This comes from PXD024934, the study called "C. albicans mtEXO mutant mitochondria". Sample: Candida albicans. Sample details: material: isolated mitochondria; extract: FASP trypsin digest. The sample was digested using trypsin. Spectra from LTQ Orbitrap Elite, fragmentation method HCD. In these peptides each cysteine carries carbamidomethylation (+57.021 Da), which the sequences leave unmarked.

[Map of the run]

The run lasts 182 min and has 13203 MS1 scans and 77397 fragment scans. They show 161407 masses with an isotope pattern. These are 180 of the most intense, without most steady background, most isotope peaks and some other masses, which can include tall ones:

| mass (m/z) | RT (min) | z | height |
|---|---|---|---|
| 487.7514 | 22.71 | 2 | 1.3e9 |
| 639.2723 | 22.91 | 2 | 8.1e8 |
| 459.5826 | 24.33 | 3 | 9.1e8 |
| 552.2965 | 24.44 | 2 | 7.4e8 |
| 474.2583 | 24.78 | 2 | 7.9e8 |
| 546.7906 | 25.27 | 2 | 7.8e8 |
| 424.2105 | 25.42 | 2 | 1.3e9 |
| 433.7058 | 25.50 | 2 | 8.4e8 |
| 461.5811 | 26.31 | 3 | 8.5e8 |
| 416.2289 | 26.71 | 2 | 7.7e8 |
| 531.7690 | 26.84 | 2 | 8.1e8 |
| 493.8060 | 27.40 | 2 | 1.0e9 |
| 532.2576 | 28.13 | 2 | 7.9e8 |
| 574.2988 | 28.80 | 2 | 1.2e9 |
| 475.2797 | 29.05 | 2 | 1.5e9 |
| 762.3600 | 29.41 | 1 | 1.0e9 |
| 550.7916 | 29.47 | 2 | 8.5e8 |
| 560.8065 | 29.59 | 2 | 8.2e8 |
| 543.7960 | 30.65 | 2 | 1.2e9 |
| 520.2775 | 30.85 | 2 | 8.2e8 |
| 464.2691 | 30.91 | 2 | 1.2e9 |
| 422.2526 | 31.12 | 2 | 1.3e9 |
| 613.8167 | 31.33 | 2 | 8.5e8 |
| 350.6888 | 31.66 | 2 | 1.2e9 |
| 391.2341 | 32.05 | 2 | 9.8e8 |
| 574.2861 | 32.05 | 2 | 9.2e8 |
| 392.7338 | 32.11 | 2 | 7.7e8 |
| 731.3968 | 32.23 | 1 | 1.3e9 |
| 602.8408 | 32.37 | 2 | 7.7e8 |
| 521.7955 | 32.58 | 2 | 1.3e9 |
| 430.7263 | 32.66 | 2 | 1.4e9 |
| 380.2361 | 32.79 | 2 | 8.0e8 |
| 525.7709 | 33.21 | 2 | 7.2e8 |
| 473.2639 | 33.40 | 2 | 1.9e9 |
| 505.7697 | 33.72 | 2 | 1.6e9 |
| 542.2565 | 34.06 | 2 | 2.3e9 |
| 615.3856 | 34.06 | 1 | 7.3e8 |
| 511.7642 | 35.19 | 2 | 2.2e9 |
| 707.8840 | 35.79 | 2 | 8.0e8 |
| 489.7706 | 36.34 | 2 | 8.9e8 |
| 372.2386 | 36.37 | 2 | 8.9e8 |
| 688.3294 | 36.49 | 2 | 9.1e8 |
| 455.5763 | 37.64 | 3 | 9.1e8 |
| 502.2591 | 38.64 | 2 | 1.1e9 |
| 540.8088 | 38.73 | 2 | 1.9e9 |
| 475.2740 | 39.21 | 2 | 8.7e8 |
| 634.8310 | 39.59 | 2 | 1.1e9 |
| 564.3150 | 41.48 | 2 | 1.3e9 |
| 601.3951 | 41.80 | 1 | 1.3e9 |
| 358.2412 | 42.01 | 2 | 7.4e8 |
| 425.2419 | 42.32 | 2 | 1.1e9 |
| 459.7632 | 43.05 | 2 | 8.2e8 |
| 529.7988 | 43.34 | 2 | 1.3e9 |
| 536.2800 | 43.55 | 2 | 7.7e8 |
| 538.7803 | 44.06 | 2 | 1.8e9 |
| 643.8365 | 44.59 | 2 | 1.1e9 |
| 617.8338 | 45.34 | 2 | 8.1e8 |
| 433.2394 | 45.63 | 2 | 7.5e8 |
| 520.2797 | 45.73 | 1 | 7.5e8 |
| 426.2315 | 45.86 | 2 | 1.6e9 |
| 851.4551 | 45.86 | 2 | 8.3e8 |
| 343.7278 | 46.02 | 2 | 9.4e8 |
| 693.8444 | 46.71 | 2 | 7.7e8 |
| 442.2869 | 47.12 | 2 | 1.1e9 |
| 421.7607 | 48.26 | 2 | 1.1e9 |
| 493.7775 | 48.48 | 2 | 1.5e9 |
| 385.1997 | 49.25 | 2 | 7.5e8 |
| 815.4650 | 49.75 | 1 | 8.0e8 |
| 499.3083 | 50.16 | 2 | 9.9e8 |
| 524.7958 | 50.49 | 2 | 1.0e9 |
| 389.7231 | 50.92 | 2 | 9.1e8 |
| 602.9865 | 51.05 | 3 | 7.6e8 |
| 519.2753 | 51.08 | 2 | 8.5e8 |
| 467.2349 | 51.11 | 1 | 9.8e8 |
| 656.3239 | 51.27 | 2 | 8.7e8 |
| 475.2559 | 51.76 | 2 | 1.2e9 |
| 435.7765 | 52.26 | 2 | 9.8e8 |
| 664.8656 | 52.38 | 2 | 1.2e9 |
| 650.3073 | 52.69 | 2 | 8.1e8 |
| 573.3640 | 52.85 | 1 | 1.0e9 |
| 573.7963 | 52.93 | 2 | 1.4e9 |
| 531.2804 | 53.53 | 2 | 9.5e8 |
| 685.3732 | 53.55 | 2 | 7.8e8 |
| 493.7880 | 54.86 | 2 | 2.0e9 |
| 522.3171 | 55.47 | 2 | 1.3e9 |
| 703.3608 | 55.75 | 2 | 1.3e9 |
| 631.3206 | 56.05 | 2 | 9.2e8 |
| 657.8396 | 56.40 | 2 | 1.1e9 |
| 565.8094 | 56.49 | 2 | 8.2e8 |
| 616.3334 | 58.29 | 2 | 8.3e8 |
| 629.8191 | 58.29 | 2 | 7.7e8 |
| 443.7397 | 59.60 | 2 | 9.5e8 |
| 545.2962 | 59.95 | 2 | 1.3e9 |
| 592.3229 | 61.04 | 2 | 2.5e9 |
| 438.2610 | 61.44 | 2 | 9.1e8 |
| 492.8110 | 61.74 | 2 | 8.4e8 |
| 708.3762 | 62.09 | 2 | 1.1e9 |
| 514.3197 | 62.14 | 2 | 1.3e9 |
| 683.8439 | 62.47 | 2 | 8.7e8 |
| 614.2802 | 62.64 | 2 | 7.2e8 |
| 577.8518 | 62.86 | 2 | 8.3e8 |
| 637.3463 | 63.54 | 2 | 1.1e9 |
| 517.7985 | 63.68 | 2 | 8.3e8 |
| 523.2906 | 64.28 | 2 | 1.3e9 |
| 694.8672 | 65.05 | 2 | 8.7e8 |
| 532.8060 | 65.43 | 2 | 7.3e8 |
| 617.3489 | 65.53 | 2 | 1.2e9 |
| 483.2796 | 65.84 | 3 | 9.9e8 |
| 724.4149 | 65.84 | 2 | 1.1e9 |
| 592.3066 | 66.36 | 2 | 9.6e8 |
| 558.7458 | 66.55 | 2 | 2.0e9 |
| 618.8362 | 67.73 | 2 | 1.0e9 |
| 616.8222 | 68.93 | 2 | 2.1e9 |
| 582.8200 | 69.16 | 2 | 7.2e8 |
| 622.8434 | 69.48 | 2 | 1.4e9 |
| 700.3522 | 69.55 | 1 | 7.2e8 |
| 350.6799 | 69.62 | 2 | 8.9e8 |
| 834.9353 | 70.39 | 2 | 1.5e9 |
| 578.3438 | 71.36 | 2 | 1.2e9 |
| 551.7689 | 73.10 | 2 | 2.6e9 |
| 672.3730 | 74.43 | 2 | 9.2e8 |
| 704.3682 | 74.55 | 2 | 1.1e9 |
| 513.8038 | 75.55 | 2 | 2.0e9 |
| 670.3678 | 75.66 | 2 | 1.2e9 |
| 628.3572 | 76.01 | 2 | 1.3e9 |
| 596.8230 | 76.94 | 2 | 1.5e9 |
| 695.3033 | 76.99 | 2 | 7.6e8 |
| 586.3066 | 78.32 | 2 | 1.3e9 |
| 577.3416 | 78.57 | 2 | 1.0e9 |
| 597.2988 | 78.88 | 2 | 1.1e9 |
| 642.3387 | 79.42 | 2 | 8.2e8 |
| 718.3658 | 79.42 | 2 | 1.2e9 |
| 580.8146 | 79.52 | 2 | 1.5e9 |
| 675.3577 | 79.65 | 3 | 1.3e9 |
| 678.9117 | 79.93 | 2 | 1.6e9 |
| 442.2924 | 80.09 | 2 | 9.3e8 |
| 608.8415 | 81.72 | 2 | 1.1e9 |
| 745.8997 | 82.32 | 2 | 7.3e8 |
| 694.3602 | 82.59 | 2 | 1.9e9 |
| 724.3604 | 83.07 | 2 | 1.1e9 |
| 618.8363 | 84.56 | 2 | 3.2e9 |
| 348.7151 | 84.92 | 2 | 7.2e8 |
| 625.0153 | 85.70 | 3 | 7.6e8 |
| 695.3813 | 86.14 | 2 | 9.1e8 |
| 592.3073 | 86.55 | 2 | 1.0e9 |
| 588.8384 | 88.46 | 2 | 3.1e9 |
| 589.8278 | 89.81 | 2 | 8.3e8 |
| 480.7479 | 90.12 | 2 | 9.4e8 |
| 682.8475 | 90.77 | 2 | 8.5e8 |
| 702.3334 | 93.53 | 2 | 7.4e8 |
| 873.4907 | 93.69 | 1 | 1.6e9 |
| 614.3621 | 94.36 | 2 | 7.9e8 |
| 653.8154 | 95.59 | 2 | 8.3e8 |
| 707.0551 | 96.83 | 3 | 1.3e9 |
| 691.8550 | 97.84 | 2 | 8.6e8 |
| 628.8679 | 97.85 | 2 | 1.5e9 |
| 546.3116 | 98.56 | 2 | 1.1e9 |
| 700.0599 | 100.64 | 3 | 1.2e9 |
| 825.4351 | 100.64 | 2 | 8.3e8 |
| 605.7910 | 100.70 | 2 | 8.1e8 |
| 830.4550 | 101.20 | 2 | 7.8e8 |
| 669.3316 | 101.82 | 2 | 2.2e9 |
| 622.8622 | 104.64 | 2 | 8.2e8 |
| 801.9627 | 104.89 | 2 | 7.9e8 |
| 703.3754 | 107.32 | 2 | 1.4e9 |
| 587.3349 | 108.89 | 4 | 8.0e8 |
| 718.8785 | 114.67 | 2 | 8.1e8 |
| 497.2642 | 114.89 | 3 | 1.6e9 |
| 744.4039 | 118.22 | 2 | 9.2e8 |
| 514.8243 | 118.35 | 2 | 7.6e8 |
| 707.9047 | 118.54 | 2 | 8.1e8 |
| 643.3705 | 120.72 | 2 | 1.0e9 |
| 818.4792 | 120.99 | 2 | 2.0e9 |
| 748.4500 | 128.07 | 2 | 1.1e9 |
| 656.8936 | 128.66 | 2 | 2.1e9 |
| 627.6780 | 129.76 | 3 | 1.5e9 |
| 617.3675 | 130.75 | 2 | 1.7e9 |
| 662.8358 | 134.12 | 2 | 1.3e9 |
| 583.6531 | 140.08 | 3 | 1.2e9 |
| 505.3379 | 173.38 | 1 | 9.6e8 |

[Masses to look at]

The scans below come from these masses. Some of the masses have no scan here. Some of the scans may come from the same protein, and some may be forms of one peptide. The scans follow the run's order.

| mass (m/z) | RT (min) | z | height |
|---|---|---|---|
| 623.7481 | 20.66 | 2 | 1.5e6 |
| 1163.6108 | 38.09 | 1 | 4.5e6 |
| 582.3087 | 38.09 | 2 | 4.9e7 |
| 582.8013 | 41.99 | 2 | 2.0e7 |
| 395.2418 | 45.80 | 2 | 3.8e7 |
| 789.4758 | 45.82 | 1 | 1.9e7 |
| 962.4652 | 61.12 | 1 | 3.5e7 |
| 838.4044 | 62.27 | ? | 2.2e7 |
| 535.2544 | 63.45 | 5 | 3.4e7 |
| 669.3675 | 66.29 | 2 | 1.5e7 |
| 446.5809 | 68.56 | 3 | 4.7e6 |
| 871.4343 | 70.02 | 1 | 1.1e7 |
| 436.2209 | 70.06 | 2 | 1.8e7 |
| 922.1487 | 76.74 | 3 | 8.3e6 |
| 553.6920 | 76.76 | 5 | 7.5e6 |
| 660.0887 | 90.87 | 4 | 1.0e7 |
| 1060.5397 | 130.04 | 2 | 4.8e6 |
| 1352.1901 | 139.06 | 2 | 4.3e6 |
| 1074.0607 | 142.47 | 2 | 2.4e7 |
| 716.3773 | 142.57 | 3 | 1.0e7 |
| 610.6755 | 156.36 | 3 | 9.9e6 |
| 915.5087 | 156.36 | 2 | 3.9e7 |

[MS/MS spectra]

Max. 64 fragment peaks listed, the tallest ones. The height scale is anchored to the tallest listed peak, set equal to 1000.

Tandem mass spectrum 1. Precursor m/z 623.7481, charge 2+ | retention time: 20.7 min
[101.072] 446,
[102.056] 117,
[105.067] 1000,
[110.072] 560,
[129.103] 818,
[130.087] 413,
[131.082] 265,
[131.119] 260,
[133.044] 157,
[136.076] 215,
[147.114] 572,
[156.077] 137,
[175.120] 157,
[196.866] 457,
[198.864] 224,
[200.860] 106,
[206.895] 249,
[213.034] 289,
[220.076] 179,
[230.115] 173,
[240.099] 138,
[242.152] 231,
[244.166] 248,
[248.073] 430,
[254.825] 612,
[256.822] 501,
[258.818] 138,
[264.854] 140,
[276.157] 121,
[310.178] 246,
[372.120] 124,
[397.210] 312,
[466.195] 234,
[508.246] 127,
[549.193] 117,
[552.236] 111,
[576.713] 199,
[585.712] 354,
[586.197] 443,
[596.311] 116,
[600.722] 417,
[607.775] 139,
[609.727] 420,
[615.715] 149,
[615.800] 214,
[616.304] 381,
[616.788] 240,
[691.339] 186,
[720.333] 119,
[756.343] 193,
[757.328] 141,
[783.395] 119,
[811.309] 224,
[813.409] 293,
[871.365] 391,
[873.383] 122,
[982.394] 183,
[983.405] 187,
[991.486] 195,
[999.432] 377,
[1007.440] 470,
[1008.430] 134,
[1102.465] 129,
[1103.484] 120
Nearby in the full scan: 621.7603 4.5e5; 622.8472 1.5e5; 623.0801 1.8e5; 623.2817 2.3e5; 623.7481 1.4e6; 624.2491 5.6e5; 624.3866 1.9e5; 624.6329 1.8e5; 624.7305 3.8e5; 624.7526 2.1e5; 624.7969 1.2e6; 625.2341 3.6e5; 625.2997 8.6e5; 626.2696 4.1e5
Candidate: SCQDCAQSYK (confidence 0.99)
Peak identities: 147.114: y(1), 310.178: y(2), 397.210: y(3), 596.311: y(5), 756.343: y(6), 871.365: y(7), 999.432: y(8), 248.073: b(2), 129.103: y(1)-H2O, 130.087: y(1)-NH3, 508.246: y(4)-NH3, 982.394: y(8)-NH3, 220.076: a(2), 101.072: immonium Q, 133.044: immonium C(cam), 136.076: immonium Y, 983.405: y(8)-NH3 isotope

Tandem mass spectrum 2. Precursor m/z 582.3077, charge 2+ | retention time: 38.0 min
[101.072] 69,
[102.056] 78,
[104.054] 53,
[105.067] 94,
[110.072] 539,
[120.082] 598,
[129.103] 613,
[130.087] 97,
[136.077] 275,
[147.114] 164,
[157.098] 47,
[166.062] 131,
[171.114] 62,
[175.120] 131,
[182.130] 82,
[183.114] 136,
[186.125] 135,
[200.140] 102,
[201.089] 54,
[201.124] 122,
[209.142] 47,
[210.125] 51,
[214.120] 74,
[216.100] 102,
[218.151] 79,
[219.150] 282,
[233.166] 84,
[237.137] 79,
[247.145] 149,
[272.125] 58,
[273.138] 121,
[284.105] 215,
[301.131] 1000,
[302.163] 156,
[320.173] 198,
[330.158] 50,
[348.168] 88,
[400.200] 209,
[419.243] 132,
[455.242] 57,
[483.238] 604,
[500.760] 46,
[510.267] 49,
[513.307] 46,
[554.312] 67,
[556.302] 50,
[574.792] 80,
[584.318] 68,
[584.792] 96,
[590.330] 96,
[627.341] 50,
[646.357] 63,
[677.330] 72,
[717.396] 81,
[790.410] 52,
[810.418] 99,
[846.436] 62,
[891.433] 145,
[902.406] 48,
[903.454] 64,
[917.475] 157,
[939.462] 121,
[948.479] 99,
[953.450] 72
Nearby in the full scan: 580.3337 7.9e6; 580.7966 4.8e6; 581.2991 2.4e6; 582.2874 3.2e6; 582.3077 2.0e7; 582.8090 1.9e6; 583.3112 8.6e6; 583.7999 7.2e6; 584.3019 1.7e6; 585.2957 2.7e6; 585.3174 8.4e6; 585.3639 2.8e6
Candidate: VFAEASNGQIK (confidence 0.99)
Peak identities: 147.114: y(1), 646.357: y(6), 717.396: y(7), 846.436: y(8), 917.475: y(9), 247.145: b(2), 129.103: y(1)-H2O, 130.087: y(1)-NH3, 219.150: a(2), 101.072: immonium Q, 102.056: immonium E, 120.082: immonium F

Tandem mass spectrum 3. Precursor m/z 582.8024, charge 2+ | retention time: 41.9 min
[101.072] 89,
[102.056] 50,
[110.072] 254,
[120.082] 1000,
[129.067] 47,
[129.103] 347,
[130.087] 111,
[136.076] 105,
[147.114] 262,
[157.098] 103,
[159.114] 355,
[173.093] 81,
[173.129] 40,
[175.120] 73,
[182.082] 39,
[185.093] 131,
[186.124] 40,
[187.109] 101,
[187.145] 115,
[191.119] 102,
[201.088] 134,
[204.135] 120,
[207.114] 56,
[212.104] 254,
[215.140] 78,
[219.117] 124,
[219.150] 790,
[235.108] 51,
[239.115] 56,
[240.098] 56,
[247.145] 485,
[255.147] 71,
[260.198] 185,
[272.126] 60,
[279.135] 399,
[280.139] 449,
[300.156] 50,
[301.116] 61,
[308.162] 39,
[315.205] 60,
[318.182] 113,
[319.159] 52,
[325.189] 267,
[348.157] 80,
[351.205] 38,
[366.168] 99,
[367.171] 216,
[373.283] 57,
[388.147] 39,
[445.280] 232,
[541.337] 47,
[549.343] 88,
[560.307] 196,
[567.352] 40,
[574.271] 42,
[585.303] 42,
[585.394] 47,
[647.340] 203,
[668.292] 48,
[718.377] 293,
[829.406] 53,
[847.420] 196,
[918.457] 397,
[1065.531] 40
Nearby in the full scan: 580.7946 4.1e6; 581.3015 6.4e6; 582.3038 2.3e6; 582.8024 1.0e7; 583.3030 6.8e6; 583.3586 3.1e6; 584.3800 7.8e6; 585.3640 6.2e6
Relative to scan 2, this peptide measures about 0.99 Da heavier. The peaks in common include that scan's b(2) and y(1). Shifted by that mass: scan 2's y(6) to 647.340, y(7) to 718.377, y(8) to 847.420, y(9) to 918.457.
Candidate: VFAEASN[Deamidated]GQIK (confidence 0.99)
Peak identities: 147.114: y(1), 260.198: y(2), 445.280: y(4), 560.307: y(5), 647.340: y(6), 718.377: y(7), 847.420: y(8), 918.457: y(9), 1065.531: y(10), 247.145: b(2), 318.182: b(3), 129.103: y(1)-H2O, 130.087: y(1)-NH3, 829.406: y(8)-H2O, 219.150: a(2), 173.093: int(AE-CO), 201.088: int(AE), 272.126: int(AEA), 301.116: int(N[Deamidated]GQ), 348.157: int(FAE), 388.147: int(SN[Deamidated]GQ), 101.072: immonium Q, 102.056: immonium E, 120.082: immonium F

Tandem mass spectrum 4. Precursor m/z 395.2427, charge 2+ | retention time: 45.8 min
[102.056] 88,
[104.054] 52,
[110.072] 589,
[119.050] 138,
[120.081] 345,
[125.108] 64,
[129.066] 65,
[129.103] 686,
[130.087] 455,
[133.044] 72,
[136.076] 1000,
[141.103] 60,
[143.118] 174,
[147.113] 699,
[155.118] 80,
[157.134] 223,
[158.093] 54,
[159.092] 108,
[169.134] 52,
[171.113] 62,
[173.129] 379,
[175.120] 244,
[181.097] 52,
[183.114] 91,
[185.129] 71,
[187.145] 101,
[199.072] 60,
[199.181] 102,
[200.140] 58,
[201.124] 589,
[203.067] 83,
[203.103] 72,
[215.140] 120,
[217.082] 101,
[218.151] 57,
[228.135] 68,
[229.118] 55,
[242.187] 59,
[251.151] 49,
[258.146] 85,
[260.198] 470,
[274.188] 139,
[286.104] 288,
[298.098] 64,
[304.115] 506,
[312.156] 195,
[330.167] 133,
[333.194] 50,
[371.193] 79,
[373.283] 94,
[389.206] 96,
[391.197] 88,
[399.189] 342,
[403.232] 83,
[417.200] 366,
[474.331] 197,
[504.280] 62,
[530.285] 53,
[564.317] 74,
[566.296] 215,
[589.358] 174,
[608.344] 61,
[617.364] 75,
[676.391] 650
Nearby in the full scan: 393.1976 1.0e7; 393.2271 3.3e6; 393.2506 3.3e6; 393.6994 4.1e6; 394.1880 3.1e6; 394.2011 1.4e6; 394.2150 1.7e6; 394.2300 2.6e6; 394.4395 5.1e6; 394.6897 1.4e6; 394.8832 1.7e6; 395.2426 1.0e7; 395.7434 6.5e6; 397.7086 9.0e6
Candidate: LSDTLIK (confidence 0.99)
Peak identities: 147.113: y(1), 260.198: y(2), 373.283: y(3), 474.331: y(4), 589.358: y(5), 676.391: y(6), 201.124: b(2), 417.200: b(4), 530.285: b(5), 129.103: y(1)-H2O, 130.087: y(1)-NH3, 242.187: y(2)-H2O, 183.114: b(2)-H2O, 399.189: b(4)-H2O, 173.129: a(2), 389.206: a(4), 286.104: int(SDT-H2O), 304.115: int(SDT), 312.156: int(DTL-H2O), 330.167: int(DTL)

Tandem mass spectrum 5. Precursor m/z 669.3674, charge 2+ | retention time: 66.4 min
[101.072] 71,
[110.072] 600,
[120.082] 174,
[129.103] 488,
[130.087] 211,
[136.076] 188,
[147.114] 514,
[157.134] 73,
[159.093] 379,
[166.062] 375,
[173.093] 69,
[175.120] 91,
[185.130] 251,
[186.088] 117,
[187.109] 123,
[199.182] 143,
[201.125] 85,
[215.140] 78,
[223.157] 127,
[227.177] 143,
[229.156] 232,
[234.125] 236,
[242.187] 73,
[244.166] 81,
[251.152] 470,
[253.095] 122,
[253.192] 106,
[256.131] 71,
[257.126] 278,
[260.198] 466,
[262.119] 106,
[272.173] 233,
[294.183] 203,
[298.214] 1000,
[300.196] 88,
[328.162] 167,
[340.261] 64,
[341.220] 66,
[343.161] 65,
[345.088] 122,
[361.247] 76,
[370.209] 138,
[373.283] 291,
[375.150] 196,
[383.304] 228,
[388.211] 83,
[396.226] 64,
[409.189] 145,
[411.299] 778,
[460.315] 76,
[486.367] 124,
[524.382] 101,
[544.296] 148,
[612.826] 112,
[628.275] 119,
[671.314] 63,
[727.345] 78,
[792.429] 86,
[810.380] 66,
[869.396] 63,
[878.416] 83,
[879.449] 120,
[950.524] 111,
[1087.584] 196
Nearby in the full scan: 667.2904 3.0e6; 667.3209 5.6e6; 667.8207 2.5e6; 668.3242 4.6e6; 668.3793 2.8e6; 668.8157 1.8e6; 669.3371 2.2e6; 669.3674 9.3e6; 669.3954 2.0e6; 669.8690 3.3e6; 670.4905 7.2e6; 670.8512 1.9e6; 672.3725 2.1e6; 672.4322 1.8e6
Candidate: IHHDFLDVTIK (confidence 0.99)
Peak identities: 147.114: y(1), 260.198: y(2), 361.247: y(3), 460.315: y(4), 950.524: y(8), 1087.584: y(9), 544.296: y(9)^2+, 612.826: y(10)^2+, 251.152: b(2), 388.211: b(3), 878.416: b(7), 129.103: y(1)-H2O, 130.087: y(1)-NH3, 242.187: y(2)-H2O, 223.157: a(2), 110.072: immonium H, 120.082: immonium F

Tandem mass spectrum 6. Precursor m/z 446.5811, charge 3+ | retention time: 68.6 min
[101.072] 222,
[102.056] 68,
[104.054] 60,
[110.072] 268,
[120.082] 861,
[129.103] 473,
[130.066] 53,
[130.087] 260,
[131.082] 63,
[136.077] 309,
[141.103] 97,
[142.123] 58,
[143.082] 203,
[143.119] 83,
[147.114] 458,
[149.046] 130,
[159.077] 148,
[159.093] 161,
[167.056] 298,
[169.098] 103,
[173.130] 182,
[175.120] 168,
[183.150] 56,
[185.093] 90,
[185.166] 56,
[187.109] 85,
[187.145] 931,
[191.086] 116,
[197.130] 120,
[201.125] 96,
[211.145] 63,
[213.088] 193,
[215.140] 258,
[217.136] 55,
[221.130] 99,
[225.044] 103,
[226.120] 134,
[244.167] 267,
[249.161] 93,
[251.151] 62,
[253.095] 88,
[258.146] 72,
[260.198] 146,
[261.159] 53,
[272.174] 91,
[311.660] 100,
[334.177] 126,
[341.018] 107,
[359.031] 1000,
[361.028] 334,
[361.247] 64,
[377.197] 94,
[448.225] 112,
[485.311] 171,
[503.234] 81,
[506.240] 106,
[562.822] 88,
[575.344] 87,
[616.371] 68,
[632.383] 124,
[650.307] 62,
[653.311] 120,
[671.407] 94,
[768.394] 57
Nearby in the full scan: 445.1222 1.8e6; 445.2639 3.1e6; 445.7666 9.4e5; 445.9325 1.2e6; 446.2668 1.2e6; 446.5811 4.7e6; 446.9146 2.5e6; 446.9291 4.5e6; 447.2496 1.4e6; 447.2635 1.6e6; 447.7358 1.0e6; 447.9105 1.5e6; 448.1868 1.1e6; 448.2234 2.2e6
Same neutral mass as scan 5, at another charge, but 2 min later. Shared peaks include scan 5's b(2), y(1), y(2) and y(3).
Candidate: IHHDFLDVTIK (confidence 0.99)
Peak identities: 147.114: y(1), 260.198: y(2), 361.247: y(3), 575.344: y(5), 251.151: b(2), 503.234: b(4), 650.307: b(5), 129.103: y(1)-H2O, 130.087: y(1)-NH3, 671.407: y(6)-NH3, 110.072: immonium H, 120.082: immonium F

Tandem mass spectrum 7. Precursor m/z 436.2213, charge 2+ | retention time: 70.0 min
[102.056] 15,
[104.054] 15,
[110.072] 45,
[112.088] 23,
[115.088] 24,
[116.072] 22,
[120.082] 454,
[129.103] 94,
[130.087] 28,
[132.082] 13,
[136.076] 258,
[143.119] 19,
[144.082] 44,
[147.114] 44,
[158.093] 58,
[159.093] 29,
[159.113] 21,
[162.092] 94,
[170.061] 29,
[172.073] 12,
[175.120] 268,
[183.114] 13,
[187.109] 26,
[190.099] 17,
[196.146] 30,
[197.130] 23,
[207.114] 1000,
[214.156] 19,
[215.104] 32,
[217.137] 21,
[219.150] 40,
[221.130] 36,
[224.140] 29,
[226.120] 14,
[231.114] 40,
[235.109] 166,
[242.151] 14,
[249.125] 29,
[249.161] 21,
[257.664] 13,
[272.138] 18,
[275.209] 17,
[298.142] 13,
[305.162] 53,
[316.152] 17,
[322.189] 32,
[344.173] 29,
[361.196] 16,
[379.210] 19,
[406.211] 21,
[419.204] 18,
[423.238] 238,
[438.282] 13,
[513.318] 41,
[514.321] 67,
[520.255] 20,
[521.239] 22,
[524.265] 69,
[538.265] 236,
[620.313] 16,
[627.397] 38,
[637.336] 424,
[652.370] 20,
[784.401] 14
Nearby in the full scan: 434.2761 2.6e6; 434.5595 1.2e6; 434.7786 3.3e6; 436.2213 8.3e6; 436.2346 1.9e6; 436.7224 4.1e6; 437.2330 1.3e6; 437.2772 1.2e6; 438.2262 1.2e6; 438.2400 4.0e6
Candidate: SFVDTFR (confidence 0.99)
Peak identities: 175.120: y(1), 322.189: y(2), 423.238: y(3), 538.265: y(4), 637.336: y(5), 784.401: y(6), 235.109: b(2), 158.093: y(1)-NH3, 305.162: y(2)-NH3, 406.211: y(3)-NH3, 520.255: y(4)-H2O, 521.239: y(4)-NH3, 620.313: y(5)-NH3, 207.114: a(2), 187.109: int(VD-CO), 215.104: int(VD), 221.130: int(TF-CO), 231.114: int(TF-H2O), 249.125: int(TF), 298.142: int(VDT-H2O), 316.152: int(VDT), 112.088: immonium R-NH3, 120.082: immonium F

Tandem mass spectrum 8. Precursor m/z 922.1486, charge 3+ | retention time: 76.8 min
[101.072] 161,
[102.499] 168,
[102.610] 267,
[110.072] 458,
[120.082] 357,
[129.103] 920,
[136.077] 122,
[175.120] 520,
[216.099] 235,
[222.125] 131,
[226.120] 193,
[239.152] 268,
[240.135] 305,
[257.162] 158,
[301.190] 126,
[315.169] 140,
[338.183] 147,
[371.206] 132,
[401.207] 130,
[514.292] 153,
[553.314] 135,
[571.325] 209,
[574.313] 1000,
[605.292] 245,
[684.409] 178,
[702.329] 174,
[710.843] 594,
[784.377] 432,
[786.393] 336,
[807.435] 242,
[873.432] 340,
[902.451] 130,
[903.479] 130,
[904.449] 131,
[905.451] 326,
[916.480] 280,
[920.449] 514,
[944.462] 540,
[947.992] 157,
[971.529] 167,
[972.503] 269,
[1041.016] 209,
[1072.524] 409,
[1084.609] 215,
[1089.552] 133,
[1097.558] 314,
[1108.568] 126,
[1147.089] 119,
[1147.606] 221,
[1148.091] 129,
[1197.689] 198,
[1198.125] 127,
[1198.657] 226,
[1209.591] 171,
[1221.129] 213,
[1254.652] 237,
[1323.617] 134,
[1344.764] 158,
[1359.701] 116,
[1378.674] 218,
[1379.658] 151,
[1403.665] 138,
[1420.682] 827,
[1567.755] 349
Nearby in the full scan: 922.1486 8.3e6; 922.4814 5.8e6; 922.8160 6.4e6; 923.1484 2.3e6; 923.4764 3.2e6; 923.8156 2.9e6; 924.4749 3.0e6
Candidate: KQNTVIADTLIFPNHQASPDHVYR (confidence 0.99)
Peak identities: 175.120: y(1), 338.183: y(2), 574.313: y(4), 786.393: y(6), 873.432: y(7), 944.462: y(8), 1072.524: y(9), 1209.591: y(10), 605.292: y(10)^2+, 1323.617: y(11), 1420.682: y(12), 710.843: y(12)^2+, 1567.755: y(13), 784.377: y(13)^2+, 947.992: y(16)^2+, 1041.016: y(18)^2+, 1097.558: y(19)^2+, 1147.089: y(20)^2+, 1254.652: y(22)^2+, 257.162: b(2), 371.206: b(3), 571.325: b(5), 684.409: b(6), 971.529: b(9), 1084.609: b(10), 1197.689: b(11), 1344.764: b(12), 1403.665: y(12)-NH3, 702.329: y(12)-NH3^2+, 239.152: b(2)-H2O, 240.135: b(2)-NH3, 553.314: b(5)-H2O, 916.480: parent-NH3^3+, 216.099: int(NT), 315.169: int(NTV), 401.207: int(IADT), 101.072: immonium Q, 110.072: immonium H, 120.082: immonium F, 136.077: immonium Y

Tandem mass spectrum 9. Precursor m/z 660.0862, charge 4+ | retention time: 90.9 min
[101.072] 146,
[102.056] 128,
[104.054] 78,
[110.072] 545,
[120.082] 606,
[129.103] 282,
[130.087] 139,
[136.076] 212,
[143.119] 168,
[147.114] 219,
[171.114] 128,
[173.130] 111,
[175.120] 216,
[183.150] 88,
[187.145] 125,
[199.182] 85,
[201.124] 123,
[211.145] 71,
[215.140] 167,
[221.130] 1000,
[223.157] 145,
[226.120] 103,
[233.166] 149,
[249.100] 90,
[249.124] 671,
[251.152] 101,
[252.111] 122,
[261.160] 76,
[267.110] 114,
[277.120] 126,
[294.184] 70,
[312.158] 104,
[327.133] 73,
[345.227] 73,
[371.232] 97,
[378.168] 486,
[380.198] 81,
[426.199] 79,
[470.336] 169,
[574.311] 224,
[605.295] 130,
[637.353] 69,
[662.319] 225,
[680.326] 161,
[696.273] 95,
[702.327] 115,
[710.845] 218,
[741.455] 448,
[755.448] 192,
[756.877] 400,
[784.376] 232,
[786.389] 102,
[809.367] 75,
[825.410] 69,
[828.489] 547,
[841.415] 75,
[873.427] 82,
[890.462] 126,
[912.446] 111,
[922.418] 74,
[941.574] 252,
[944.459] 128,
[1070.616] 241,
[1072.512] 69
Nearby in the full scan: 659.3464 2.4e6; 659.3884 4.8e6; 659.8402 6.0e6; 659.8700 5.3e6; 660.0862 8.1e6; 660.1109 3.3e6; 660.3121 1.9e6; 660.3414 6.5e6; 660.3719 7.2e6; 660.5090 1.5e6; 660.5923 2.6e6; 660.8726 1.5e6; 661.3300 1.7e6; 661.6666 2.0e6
Candidate: QNTVIADTLIFPNHQASPDHVYR with an M+1 precursor (confidence 0.45); or QN[Deamidated]TVIADTLIFPNHQASPDHVYR (confidence 0.30); or Q[Deamidated]NTVIADTLIFPNHQASPDHVYR (confidence 0.15)
Either deamidation, or the instrument picked a heavier isotope.
Peak identities, assuming the first: 175.120: y(1), 574.311: y(4), 786.389: y(6), 873.427: y(7), 944.459: y(8), 1072.512: y(9), 605.295: y(10)^2+, 662.319: y(11)^2+, 710.845: y(12)^2+, 784.376: y(13)^2+, 702.327: y(12)-NH3^2+, 327.133: b(3)-NH3, 426.199: b(4)-NH3, 825.410: b(8)-H2O, 101.072: a(1), 110.072: immonium H, 120.082: immonium F, 136.076: immonium Y

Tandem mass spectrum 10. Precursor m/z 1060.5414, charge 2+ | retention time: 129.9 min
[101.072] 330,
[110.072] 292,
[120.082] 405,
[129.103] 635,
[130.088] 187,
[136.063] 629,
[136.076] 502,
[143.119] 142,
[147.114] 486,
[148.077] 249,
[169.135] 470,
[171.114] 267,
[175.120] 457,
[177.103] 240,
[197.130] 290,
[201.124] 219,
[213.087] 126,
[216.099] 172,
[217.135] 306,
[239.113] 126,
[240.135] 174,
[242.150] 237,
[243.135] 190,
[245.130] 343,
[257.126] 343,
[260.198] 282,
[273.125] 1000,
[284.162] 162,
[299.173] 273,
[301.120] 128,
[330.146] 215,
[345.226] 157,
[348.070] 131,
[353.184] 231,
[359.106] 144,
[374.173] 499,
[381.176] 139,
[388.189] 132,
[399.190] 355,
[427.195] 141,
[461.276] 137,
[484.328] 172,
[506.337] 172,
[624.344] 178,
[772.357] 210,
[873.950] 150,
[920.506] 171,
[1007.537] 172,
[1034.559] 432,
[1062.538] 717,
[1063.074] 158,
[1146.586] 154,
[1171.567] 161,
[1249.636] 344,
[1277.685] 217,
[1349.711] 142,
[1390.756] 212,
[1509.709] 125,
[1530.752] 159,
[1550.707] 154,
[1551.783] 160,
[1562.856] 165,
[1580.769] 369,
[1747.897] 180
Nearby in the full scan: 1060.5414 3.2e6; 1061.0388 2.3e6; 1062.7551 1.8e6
Candidate: GLQQIACDTVPEAIYSNLK (confidence 0.99)
Peak identities: 147.114: y(1), 260.198: y(2), 461.276: y(4), 624.344: y(5), 1034.559: y(9), 1349.711: y(12), 1580.769: y(14), 171.114: b(2), 299.173: b(3), 129.103: y(1)-H2O, 130.088: y(1)-NH3, 143.119: a(2), 101.072: immonium Q, 136.076: immonium Y

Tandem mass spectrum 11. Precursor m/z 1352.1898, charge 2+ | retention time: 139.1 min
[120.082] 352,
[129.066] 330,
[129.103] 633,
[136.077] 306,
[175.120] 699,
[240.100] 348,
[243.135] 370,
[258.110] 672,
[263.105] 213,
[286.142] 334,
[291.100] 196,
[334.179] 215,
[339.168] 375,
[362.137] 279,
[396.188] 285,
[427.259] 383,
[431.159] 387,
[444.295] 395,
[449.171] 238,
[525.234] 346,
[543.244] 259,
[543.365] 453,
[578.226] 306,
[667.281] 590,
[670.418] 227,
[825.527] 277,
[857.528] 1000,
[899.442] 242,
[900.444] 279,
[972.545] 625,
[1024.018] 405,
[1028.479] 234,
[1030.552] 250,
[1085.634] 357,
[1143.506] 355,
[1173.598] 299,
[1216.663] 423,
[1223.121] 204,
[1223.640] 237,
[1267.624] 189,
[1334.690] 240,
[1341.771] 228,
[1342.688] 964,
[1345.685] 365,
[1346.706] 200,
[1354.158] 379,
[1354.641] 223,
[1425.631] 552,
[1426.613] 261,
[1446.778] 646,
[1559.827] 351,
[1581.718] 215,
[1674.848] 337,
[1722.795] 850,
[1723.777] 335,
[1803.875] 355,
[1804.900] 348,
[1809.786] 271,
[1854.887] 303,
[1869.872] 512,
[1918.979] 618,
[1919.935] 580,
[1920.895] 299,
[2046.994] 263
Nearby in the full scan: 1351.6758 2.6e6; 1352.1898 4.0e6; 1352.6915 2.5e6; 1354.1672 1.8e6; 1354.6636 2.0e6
Candidate: EQVGELKDEDITEMLDTNVVGVIR with an M+1 precursor (confidence 0.99)
Peak identities: 175.120: y(1), 444.295: y(4), 543.365: y(5), 857.528: y(8), 972.545: y(9), 1085.634: y(10), 1216.663: y(11), 1446.778: y(13), 1559.827: y(14), 1674.848: y(15), 1918.979: y(17), 1024.018: y(18)^2+, 1173.598: y(21)^2+, 1223.121: y(22)^2+, 258.110: b(2), 543.244: b(5), 899.442: b(8), 1028.479: b(9), 1143.506: b(10), 427.259: y(4)-NH3, 240.100: b(2)-H2O, 339.168: b(3)-H2O, 396.188: b(4)-H2O, 525.234: b(5)-H2O, 1342.688: parent-H2O^2+, 243.135: int(EL), 286.142: int(VGE), 362.137: int(TEM), 900.444: b(8) isotope

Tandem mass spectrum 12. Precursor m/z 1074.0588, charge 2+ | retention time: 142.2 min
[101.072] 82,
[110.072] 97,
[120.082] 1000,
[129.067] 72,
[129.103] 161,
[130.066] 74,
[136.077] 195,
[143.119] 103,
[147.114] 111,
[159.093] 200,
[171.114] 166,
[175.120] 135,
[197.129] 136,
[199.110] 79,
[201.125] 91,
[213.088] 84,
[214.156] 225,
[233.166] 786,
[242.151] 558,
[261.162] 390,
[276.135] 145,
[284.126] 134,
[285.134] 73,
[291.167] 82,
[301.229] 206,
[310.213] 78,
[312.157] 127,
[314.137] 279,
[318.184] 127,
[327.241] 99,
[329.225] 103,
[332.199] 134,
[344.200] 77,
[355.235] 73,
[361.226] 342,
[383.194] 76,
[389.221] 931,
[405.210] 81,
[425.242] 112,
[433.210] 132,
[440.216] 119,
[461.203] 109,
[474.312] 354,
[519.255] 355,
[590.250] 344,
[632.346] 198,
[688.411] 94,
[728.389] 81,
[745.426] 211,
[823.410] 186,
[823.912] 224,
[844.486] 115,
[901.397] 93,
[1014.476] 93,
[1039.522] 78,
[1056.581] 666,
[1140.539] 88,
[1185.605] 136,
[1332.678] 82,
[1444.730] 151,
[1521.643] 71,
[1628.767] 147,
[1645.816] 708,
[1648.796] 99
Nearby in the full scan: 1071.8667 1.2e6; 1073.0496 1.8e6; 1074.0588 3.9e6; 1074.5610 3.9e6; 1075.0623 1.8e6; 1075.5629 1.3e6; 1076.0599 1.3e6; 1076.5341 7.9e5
Candidate: FIAGIPTDFEPDVLINNSGK (confidence 0.99)
Peak identities: 147.114: y(1), 291.167: y(3), 405.210: y(4), 519.255: y(5), 632.346: y(6), 745.426: y(7), 844.486: y(8), 1056.581: y(10), 1185.605: y(11), 1332.678: y(12), 1645.816: y(15), 823.410: y(15)^2+, 261.162: b(2), 332.199: b(3), 389.221: b(4), 129.103: y(1)-H2O, 728.389: y(7)-NH3, 1628.767: y(15)-NH3, 233.166: a(2), 361.226: a(4), 101.072: int(AG-CO), 129.067: int(AG), 143.119: int(GI-CO), 171.114: int(GI), 199.110: int(PT), 213.088: int(PD), 242.151: int(IAG), 312.157: int(PDV), 314.137: int(PTD), 355.235: int(IAGI), 425.242: int(PDVL), 461.203: int(PTDF), 590.250: int(PTDFE), 120.082: immonium F, 823.912: y(15)^2+ isotope

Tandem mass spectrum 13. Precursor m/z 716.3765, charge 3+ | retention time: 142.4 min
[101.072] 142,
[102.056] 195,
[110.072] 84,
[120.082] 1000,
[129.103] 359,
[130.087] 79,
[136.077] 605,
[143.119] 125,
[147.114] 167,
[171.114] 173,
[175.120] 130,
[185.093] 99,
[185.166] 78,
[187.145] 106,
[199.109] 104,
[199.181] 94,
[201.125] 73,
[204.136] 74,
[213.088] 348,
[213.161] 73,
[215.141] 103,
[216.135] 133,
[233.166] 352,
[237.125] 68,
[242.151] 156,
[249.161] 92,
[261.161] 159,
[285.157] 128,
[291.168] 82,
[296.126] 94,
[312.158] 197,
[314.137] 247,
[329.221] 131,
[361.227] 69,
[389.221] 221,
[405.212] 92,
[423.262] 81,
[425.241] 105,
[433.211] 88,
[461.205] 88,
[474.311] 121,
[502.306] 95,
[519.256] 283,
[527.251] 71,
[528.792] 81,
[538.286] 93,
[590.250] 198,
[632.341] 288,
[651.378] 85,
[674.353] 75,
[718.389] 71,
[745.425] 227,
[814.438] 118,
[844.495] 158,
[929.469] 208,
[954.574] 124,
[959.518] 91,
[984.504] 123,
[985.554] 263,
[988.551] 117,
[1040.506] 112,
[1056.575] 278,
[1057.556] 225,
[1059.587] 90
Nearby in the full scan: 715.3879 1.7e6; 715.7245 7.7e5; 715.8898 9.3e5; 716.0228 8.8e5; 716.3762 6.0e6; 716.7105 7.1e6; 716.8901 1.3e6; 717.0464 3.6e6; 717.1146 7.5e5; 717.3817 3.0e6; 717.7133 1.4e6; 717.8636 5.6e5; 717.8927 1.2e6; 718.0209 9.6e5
The same neutral mass as scan 12, at another charge and at about the same time. The peaks in common include that scan's y(1), y(3), y(4), y(5), y(6), y(7), y(8) and y(10).
Candidate: FIAGIPTDFEPDVLINNSGK (confidence 0.99)
Peak identities: 147.114: y(1), 204.136: y(2), 291.168: y(3), 405.212: y(4), 519.256: y(5), 632.341: y(6), 745.425: y(7), 844.495: y(8), 959.518: y(9), 1056.575: y(10), 528.792: y(10)^2+, 261.161: b(2), 389.221: b(4), 502.306: b(5), 129.103: y(1)-H2O, 130.087: y(1)-NH3, 233.166: a(2), 361.227: a(4), 474.311: a(5), 242.151: int(IAG), 296.126: int(PTD-H2O), 312.158: int(PDV), 314.137: int(PTD), 425.241: int(PDVL), 461.205: int(PTDF), 590.250: int(PTDFE), 102.056: immonium E, 120.082: immonium F

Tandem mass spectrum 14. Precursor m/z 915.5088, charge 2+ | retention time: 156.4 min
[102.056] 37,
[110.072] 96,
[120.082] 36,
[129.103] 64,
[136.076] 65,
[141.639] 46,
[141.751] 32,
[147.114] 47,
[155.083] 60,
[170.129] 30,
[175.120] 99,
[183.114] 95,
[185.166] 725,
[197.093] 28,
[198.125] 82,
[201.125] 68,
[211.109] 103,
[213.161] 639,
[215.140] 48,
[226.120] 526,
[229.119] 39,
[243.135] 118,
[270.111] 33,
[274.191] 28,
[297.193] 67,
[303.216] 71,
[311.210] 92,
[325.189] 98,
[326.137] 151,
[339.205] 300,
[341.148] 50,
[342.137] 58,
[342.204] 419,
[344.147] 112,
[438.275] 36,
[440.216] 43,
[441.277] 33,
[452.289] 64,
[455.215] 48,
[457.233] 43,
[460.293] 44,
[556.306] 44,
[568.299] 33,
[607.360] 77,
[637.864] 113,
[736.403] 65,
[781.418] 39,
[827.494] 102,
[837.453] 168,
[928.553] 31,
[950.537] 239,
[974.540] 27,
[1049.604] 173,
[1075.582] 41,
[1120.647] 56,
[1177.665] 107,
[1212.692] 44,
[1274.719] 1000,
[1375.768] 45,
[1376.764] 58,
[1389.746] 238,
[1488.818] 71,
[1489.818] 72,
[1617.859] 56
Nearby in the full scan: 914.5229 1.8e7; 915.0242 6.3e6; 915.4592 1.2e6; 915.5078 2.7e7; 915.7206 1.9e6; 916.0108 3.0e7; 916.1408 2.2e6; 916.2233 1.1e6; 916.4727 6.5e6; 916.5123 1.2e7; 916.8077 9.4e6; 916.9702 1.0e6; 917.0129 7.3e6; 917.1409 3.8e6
Candidate: VIEVDPGAVLTEFSVVR (confidence 0.99)
Peak identities: 175.120: y(1), 274.191: y(2), 460.293: y(4), 607.360: y(5), 736.403: y(6), 837.453: y(7), 950.537: y(8), 1049.604: y(9), 1120.647: y(10), 1177.665: y(11), 1274.719: y(12), 637.864: y(12)^2+, 1389.746: y(13), 1488.818: y(14), 1617.859: y(15), 213.161: b(2), 342.204: b(3), 441.277: b(4), 556.306: b(5), 781.418: b(8), 185.166: a(2), 155.083: int(PG), 201.125: int(EV-CO), 211.109: int(EV-H2O), 215.140: int(LT), 226.120: int(PGA), 229.119: int(EV), 243.135: int(IE), 270.111: int(DPG), 325.189: int(PGAV), 326.137: int(EVD-H2O), 341.148: int(DPGA), 344.147: int(EVD), 438.275: int(PGAVL), 457.233: int(IEVD), 102.056: immonium E, 120.082: immonium F, 1489.818: y(14) isotope

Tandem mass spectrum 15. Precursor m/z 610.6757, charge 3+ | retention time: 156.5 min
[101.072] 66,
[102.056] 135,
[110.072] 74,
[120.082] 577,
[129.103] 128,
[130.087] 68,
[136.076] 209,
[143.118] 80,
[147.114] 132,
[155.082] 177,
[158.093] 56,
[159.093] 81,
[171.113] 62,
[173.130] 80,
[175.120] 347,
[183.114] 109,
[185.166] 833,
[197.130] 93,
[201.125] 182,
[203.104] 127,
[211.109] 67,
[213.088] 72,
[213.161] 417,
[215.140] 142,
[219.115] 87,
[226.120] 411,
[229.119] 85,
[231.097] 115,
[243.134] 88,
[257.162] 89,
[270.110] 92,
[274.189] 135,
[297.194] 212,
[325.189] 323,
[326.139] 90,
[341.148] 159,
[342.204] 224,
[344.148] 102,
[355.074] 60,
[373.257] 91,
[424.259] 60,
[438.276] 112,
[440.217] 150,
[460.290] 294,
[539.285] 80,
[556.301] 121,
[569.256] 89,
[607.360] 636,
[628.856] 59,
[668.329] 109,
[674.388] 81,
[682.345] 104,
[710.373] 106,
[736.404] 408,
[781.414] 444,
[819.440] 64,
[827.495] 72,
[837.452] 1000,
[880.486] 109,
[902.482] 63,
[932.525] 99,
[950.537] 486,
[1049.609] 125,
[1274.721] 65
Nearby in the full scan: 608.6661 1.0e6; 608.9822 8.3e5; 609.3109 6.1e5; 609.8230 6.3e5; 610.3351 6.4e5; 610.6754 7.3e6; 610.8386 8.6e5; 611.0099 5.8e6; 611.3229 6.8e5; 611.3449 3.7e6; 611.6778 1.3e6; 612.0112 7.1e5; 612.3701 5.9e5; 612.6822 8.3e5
Same neutral mass as scan 14, in a different charge state and at about the same time. The peaks in common include scan 14's y(2), y(4), y(5), y(6), y(7), y(8), y(9) and y(12).
Candidate: VIEVDPGAVLTEFSVVR (confidence 0.99)
Peak identities: 175.120: y(1), 274.189: y(2), 373.257: y(3), 460.290: y(4), 607.360: y(5), 736.404: y(6), 837.452: y(7), 950.537: y(8), 1049.609: y(9), 1274.721: y(12), 213.161: b(2), 342.204: b(3), 556.301: b(5), 710.373: b(7), 781.414: b(8), 880.486: b(9), 158.093: y(1)-NH3, 257.162: y(2)-NH3, 819.440: y(7)-H2O, 932.525: y(8)-H2O, 628.856: y(12)-H2O^2+, 185.166: a(2), 143.118: int(AV-CO), 155.082: int(PG), 171.113: int(AV), 197.130: int(LT-H2O), 201.125: int(EV-CO), 203.104: int(TE-CO), 211.109: int(EV-H2O), 213.088: int(DP), 215.140: int(LT), 226.120: int(PGA), 229.119: int(EV), 231.097: int(TE), 243.134: int(IE), 270.110: int(DPG), 325.189: int(PGAV), 326.139: int(EVD-H2O), 341.148: int(DPGA), 344.148: int(EVD), 438.276: int(PGAVL), 102.056: immonium E, 120.082: immonium F

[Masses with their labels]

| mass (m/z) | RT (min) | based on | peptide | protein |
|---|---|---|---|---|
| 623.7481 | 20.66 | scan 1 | SCQDCAQSYK | MID1 |
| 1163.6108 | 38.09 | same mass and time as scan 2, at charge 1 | VFAEASNGQIK | Oxidoreductase (Q5AML3) |
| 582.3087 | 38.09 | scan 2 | VFAEASNGQIK | Oxidoreductase (Q5AML3) |
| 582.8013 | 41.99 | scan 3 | VFAEASN[Deamidated]GQIK | Oxidoreductase (Q5AML3) |
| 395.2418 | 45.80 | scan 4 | LSDTLIK | Oxidoreductase (Q5AML3) |
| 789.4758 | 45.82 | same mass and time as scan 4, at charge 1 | LSDTLIK | Oxidoreductase (Q5AML3) |
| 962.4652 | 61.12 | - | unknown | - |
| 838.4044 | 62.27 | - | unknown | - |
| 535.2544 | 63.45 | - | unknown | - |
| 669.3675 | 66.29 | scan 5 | IHHDFLDVTIK | Oxidoreductase (Q5AML3) |
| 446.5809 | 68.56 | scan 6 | IHHDFLDVTIK | Oxidoreductase (Q5AML3) |
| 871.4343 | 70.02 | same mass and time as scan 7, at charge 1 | SFVDTFR | Oxidoreductase (Q5AML3) |
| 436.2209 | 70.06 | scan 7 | SFVDTFR | Oxidoreductase (Q5AML3) |
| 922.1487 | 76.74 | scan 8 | KQNTVIADTLIFPNHQASPDHVYR | Oxidoreductase (Q5AML3) |
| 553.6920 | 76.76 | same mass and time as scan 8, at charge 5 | KQNTVIADTLIFPNHQASPDHVYR | Oxidoreductase (Q5AML3) |
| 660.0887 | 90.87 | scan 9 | QNTVIADTLIFPNHQASPDHVYR with an M+1 precursor (uncertain) | Oxidoreductase (Q5AML3) |
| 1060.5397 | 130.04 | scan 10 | GLQQIACDTVPEAIYSNLK | MID1 |
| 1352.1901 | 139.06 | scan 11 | EQVGELKDEDITEMLDTNVVGVIR with an M+1 precursor | Oxidoreductase (Q5AML3) |
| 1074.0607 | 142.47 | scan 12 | FIAGIPTDFEPDVLINNSGK | Oxidoreductase (Q5AML3) |
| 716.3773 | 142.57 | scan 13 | FIAGIPTDFEPDVLINNSGK | Oxidoreductase (Q5AML3) |
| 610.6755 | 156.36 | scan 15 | VIEVDPGAVLTEFSVVR | Oxidoreductase (Q5AML3) |
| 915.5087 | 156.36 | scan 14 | VIEVDPGAVLTEFSVVR | Oxidoreductase (Q5AML3) |

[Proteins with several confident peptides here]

- Scans 1 and 10: 2 peptides of Mid1p (MID1, A0A1D8PNU4). These scans cover residues 407-435 of its 559 residues.
- Scans 2, 3, 4, 5, 6, 7, 8, 9, 11, 12, 13, 14 and 15: 9 peptides of Oxidoreductase (CAALFM_C401510WA, Q5AML3). These scans cover residues 32-42, 56-62, 69-79, 85-104, 109-132, 176-182, 192-208 and 242-265 of its 268 residues.